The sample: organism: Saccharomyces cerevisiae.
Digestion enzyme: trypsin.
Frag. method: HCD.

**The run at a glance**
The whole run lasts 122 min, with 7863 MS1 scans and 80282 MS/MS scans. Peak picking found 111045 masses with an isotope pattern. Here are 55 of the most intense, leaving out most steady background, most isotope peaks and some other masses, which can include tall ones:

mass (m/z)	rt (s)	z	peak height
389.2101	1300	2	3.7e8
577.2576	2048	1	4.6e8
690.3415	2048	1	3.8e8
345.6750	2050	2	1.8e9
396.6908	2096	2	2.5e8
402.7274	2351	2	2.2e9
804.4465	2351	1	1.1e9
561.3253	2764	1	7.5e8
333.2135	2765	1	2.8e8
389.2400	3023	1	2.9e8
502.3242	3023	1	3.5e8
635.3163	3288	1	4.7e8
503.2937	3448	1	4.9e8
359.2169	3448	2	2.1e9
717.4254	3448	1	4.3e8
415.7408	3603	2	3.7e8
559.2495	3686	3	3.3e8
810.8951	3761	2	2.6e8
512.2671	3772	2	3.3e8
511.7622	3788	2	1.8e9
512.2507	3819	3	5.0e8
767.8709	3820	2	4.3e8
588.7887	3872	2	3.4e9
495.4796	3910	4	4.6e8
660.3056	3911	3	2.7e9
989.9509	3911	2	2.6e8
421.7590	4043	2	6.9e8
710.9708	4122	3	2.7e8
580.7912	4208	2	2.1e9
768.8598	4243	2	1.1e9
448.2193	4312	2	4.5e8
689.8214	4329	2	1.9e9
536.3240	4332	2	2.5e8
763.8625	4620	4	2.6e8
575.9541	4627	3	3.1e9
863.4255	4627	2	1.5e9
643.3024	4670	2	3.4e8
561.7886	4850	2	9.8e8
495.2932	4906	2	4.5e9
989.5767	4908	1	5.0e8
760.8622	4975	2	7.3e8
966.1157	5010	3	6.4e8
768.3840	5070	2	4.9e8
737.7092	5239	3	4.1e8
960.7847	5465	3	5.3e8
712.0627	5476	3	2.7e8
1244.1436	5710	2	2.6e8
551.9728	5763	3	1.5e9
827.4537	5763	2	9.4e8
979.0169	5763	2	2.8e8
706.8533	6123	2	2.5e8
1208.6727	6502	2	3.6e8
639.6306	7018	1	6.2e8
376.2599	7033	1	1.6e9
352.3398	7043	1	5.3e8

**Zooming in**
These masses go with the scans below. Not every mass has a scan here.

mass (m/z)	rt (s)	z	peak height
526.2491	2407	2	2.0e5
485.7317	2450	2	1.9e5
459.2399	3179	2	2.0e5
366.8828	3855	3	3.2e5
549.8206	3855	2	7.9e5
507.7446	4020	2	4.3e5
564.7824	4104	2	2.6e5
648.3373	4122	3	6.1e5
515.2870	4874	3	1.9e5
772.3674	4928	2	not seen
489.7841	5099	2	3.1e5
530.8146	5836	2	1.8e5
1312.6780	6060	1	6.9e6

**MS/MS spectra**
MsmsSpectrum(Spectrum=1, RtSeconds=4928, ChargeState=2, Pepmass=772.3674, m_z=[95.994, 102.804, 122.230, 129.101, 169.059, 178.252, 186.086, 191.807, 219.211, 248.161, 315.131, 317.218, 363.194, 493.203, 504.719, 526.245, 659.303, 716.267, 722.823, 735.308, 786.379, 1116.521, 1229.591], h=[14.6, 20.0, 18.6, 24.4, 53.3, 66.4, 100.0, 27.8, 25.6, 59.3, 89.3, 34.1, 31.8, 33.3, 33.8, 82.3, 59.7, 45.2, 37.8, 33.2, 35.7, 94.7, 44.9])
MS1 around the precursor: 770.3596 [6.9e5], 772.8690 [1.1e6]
Match: GQELSNEFIYDTK - 0.99
Labelled peaks: 129.10 [y1-H2O], 169.06 [b2-NH3], 186.09 [b2], 248.16 [y2], 315.13 [b3], 363.19 [y3], 526.25 [y4], 1116.52 [y9], 1229.59 [y10]

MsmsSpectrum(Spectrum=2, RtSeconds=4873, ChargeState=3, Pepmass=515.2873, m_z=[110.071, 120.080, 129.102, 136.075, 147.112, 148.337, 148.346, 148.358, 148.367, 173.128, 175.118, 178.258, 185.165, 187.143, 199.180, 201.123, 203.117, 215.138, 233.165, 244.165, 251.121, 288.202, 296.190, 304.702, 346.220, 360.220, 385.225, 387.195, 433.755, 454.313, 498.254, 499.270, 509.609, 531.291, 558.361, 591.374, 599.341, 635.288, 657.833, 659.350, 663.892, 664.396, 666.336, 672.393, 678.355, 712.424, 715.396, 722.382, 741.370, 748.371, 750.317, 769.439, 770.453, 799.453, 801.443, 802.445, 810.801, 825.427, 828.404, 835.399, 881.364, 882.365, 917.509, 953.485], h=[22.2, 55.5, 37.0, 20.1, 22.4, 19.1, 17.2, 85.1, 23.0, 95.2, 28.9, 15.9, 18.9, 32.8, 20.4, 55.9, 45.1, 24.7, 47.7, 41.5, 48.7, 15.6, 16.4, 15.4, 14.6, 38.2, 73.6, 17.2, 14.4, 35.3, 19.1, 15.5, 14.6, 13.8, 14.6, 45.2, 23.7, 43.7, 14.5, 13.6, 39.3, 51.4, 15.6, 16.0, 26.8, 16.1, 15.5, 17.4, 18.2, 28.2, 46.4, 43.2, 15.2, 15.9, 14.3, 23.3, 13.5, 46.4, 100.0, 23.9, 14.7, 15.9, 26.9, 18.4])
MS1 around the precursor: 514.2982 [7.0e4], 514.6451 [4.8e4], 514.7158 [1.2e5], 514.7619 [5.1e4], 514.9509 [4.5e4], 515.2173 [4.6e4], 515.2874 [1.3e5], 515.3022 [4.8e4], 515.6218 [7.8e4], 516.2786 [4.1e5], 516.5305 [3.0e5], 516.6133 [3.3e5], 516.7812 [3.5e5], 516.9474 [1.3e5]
Match: RILAHQFFNELR - 0.99
Labelled peaks: 110.07 [imm. H], 120.08 [imm. F], 175.12 [y1], 288.20 [y2], 296.19 [b5++], 360.22 [b6++], 433.76 [b7++], 454.31 [b4], 509.61 [parent-NH3+++], 531.29 [y4], 591.37 [b5], 678.36 [y5], 825.43 [y6], 953.49 [y7]
Probably mixed in: LKLDEISLTEEEK (3+, m/z 516.28): 147.11 [y1], 599.34 [b5], 635.29 [y5], 712.42 [b6], 748.37 [y6], 799.45 [b7]

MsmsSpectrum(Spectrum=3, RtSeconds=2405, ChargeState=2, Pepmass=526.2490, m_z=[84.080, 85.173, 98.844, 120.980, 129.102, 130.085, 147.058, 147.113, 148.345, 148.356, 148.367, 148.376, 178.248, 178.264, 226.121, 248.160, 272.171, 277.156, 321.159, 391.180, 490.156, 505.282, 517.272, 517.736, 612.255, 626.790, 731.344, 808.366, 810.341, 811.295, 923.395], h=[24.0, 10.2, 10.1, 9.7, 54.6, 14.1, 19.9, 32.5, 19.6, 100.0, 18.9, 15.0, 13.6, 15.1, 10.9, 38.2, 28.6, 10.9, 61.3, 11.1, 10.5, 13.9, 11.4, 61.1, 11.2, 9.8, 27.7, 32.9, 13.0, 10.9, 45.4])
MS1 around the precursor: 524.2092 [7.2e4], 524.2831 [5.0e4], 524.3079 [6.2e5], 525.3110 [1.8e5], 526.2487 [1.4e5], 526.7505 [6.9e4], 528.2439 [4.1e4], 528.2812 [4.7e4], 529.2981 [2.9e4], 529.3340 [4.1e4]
Match: KDC[+71.0371]EAIC[+71.0371]K - 0.90
Labelled peaks: 84.08 [imm. K-NH3], 129.10 [y1-H2O], 130.09 [y1-NH3], 147.11 [y1], 226.12 [b2-H2O], 321.16 [y2], 505.28 [y4], 517.74 [parent-NH3++], 731.34 [b6], 808.37 [y6], 923.40 [y7]

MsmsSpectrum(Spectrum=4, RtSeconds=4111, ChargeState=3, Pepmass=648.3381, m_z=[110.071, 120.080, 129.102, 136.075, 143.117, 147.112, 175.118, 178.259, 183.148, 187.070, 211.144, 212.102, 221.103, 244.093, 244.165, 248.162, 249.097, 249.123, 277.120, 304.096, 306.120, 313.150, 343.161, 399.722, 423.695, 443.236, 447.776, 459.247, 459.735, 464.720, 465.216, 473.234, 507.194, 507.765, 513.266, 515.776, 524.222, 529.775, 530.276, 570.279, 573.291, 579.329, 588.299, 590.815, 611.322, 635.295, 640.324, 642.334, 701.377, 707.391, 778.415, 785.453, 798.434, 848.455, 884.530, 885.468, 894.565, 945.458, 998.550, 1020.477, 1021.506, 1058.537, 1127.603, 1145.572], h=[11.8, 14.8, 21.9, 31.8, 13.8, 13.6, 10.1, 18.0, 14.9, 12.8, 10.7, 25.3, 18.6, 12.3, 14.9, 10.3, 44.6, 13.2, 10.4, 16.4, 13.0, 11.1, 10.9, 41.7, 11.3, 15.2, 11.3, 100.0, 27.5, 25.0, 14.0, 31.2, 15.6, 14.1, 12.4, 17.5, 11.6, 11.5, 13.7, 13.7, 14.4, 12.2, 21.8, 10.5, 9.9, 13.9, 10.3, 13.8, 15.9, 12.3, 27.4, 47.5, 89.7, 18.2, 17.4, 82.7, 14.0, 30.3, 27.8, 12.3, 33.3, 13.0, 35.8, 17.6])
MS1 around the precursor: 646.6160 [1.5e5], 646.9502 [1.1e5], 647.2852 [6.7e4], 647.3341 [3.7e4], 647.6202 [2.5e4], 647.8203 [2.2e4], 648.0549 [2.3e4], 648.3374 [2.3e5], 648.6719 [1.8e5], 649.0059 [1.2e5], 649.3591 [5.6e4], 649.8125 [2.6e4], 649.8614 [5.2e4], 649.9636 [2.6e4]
Match: [Gln->pyro-Glu]-QHGSNKPNVLSPIEPNTK - 0.99
Labelled peaks: 110.07 [imm. H], 129.10 [y1-H2O], 147.11 [y1], 183.15 [int(PI-CO)], 211.14 [int(PI)], 212.10 [int(PN)], 221.10 [a2], 248.16 [y2], 249.10 [b2], 306.12 [b3], 313.15 [int(PNT)], 399.72 [y7++], 423.70 [b8++], 443.24 [y8++], 459.25 [y4], 464.72 [b9-NH3++], 473.23 [b9++], 507.19 [b5], 529.78 [b10++], 530.28 [b10++ isotope], 570.28 [y5-H2O], 573.29 [b11++], 588.30 [y5], 635.30 [b6], 642.33 [parent-H2O+++], 701.38 [y6], 798.43 [y7], 885.47 [y8], 945.46 [b9], 998.55 [y9], 1058.54 [b10], 1145.57 [b11]

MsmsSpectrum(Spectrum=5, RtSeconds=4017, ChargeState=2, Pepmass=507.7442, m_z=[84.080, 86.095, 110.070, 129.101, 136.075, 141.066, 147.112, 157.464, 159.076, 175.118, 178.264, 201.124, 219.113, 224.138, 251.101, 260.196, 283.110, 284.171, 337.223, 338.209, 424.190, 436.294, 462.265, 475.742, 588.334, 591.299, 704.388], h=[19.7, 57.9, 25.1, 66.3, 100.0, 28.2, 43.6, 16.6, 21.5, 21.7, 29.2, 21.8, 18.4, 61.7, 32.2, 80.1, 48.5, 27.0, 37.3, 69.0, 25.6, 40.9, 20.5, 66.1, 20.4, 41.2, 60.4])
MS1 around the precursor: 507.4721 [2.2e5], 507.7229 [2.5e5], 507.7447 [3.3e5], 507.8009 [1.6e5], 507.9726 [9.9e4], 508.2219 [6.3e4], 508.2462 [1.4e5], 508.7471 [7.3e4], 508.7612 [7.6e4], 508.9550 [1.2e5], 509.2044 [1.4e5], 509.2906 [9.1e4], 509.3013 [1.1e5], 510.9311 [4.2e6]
Match: M[Oxidation]YLESDLK - 0.99
Labelled peaks: 84.08 [imm. K-NH3], 86.10 [imm. L/I], 129.10 [y1-H2O], 136.08 [imm. Y], 147.11 [y1], 260.20 [y2], 283.11 [a2], 424.19 [b3], 462.27 [y4], 475.74 [parent-CH4SO++], 591.30 [y5], 704.39 [y6]

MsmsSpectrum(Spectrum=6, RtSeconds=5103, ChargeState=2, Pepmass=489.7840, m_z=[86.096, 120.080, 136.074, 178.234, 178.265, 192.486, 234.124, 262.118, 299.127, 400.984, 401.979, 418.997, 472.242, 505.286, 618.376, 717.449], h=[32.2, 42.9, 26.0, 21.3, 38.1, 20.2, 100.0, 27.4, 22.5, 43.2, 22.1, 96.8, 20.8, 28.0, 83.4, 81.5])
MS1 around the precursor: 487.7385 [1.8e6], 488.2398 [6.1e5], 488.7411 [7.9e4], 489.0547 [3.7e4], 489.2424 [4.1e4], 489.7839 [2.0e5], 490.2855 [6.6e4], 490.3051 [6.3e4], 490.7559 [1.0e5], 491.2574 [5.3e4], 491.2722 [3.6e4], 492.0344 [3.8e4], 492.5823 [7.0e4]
Match: NFVLGTLSK - 0.40; alternatively another sequence or form - 0.60
Labelled peaks: 86.10 [imm. L/I], 120.08 [imm. F], 234.12 [a2], 262.12 [b2], 618.38 [y6], 717.45 [y7]

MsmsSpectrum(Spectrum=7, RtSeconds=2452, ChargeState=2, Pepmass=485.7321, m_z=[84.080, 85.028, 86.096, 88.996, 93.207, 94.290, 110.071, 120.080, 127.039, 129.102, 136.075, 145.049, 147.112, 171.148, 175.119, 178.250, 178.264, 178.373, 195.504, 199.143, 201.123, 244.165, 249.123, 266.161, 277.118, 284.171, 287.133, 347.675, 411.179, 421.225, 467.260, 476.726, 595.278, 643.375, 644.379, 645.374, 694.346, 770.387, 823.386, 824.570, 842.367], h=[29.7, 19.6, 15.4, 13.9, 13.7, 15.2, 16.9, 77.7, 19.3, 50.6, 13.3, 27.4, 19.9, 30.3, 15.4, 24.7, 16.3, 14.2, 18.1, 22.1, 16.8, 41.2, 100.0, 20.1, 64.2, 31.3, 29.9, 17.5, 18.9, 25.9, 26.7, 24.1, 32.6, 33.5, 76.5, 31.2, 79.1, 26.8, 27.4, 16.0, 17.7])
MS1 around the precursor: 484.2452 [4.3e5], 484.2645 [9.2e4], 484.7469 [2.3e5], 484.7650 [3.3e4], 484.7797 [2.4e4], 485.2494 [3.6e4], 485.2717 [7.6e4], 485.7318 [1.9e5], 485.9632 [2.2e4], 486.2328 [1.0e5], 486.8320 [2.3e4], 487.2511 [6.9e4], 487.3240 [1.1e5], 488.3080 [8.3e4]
Match: FEVC[+71.0371]HHK - 0.90
Labelled peaks: 84.08 [imm. K-NH3], 110.07 [imm. H], 120.08 [imm. F], 129.10 [y1-H2O], 147.11 [y1], 249.12 [a2], 266.16 [y2-H2O], 277.12 [b2], 284.17 [y2], 347.68 [y5++], 411.18 [int(VC[+71.0371]H)], 421.23 [y3], 476.73 [parent-H2O++], 595.28 [y4], 694.35 [y5], 823.39 [y6]

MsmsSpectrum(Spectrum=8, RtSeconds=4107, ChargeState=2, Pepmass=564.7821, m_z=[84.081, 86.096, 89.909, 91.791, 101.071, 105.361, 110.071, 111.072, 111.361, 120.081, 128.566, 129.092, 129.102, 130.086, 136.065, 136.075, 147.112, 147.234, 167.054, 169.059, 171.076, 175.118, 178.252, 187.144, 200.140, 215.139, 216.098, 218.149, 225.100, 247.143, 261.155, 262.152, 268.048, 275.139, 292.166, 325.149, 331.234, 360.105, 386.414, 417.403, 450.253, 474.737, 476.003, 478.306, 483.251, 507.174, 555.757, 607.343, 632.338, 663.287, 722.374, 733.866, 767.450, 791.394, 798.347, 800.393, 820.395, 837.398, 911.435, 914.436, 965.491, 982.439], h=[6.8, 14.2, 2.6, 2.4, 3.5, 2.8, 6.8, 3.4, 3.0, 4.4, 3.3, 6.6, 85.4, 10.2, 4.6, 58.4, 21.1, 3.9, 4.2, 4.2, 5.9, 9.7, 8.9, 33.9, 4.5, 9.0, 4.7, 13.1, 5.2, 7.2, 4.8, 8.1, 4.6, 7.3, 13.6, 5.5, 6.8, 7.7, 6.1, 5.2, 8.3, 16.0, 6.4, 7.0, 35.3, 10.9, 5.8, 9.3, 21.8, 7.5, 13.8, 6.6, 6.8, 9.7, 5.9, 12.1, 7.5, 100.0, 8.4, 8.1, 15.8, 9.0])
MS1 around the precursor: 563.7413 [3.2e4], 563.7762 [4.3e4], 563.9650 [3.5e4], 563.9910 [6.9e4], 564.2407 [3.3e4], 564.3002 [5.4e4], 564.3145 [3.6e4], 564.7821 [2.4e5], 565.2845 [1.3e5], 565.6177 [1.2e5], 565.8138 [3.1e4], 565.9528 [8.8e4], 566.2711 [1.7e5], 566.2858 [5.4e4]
Match: YKDDEFLAK - 0.99
Labelled peaks: 84.08 [imm. K-NH3], 86.10 [imm. L/I], 120.08 [imm. F], 129.10 [y1-H2O], 130.09 [y1-NH3], 136.08 [imm. Y], 147.11 [y1], 200.14 [y2-H2O], 218.15 [y2], 275.14 [b2-NH3], 292.17 [b2], 331.23 [y3], 360.11 [int(DDE)], 474.74 [y8-NH3++], 478.31 [y4], 483.25 [y8++], 507.17 [int(DDEF)], 607.34 [y5], 722.37 [y6], 837.40 [y7], 965.49 [y8], 982.44 [b8]

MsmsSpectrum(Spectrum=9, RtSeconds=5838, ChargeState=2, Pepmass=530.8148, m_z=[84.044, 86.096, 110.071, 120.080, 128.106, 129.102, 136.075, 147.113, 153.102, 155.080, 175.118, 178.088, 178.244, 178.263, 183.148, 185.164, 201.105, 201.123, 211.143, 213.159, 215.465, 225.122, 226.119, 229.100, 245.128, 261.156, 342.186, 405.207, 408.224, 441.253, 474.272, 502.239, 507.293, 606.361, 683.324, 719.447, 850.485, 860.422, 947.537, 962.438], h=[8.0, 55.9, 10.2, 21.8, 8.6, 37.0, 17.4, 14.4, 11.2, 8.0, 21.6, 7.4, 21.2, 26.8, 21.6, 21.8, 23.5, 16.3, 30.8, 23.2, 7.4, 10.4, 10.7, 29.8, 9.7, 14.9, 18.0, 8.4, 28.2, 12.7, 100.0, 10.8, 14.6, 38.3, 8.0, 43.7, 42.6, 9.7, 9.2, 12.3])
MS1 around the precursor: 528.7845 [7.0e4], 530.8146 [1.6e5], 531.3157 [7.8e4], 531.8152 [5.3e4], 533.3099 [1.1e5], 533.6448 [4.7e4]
Match: LPMIVVFNK - 0.99
Labelled peaks: 86.10 [imm. L/I], 120.08 [imm. F], 129.10 [y1-H2O], 147.11 [y1], 183.15 [a2], 185.16 [int(IV-CO)], 201.11 [int(PM-CO)], 211.14 [b2], 213.16 [int(IV)], 229.10 [int(PM)], 261.16 [y2], 342.19 [b3], 408.22 [y3], 441.25 [int(PMIV)], 474.27 [y8++], 507.29 [y4], 606.36 [y5], 719.45 [y6], 850.49 [y7], 947.54 [y8]

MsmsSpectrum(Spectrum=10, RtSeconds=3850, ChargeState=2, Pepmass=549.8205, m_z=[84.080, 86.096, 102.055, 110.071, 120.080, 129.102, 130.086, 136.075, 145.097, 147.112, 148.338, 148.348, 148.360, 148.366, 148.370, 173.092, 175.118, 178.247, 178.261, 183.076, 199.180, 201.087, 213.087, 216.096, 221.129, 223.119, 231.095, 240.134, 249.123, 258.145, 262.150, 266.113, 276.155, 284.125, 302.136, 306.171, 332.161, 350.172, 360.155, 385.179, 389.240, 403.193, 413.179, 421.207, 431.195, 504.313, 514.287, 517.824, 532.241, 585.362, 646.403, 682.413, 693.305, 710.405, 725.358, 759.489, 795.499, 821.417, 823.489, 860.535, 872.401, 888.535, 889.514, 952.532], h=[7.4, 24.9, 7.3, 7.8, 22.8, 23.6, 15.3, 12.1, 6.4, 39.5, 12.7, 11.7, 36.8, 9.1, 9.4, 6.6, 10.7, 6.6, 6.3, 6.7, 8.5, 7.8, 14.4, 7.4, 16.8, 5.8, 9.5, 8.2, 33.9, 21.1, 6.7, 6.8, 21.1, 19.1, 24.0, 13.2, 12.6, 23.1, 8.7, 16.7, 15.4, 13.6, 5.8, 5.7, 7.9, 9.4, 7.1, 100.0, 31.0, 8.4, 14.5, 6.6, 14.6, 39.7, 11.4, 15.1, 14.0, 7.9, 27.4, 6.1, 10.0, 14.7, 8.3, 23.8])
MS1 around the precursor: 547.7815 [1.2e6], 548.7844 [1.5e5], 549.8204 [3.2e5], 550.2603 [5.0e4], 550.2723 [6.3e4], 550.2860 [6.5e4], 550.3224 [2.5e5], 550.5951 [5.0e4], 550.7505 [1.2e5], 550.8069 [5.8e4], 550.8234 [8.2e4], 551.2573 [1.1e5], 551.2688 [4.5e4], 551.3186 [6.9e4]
Match: M[Oxidation]RPLPVLEK - 0.99
Labelled peaks: 84.08 [imm. K-NH3], 86.10 [imm. L/I], 102.06 [imm. E], 129.10 [y1-H2O], 130.09 [y1-NH3], 147.11 [y1], 258.15 [y2-H2O], 276.16 [y2], 306.17 [b5++], 389.24 [y3], 514.29 [b4], 517.82 [parent-CH4SO++], 585.36 [y5], 646.40 [b6-CH4SO], 682.41 [a6], 710.41 [b6], 759.49 [b7-CH4SO], 795.50 [y7], 823.49 [b7], 888.54 [b8-CH4SO], 952.53 [b8]

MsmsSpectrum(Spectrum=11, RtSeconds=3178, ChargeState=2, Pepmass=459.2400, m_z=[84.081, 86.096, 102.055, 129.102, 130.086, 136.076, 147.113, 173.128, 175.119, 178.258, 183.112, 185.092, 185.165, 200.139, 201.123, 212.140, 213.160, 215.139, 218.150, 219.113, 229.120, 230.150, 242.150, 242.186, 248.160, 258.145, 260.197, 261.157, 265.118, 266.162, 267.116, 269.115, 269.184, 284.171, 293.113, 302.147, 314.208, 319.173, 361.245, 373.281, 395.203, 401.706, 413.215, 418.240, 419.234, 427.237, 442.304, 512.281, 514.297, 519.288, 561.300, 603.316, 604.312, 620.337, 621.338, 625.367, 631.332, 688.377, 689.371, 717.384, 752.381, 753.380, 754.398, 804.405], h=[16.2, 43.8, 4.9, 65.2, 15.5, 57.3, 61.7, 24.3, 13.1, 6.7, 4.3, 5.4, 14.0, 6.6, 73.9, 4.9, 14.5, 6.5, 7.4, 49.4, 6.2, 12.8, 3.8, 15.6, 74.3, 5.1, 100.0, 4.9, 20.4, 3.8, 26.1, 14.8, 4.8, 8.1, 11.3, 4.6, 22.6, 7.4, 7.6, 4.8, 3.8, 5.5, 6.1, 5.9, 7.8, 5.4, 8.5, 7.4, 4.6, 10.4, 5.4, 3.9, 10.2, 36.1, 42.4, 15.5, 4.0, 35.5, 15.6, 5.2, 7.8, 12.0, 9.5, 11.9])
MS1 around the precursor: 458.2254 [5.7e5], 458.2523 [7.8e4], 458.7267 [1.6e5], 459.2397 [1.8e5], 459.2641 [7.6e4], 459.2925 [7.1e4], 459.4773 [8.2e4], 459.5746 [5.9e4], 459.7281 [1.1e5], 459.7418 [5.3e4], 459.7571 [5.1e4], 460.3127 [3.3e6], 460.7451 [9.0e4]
Match: YELVEHK - 0.99
Labelled peaks: 84.08 [imm. K-NH3], 86.10 [imm. L/I], 102.06 [imm. E], 129.10 [y1-H2O], 130.09 [y1-NH3], 136.08 [imm. Y], 147.11 [y1], 265.12 [a2], 266.16 [y2-H2O], 284.17 [y2], 293.11 [b2], 395.20 [y3-H2O], 413.22 [y3], 512.28 [y4], 625.37 [y5], 754.40 [y6]

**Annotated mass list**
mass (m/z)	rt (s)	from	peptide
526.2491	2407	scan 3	KDC[+71.0371]EAIC[+71.0371]K
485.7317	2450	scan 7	FEVC[+71.0371]HHK
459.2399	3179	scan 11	YELVEHK
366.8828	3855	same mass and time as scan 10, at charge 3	M[Oxidation]RPLPVLEK
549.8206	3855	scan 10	M[Oxidation]RPLPVLEK
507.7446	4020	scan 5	M[Oxidation]YLESDLK
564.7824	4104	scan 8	YKDDEFLAK
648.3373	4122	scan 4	[Gln->pyro-Glu]-QHGSNKPNVLSPIEPNTK
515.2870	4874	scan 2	RILAHQFFNELR
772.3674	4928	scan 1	GQELSNEFIYDTK
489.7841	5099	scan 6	NFVLGTLSK (only a guess)
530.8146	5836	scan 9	LPMIVVFNK
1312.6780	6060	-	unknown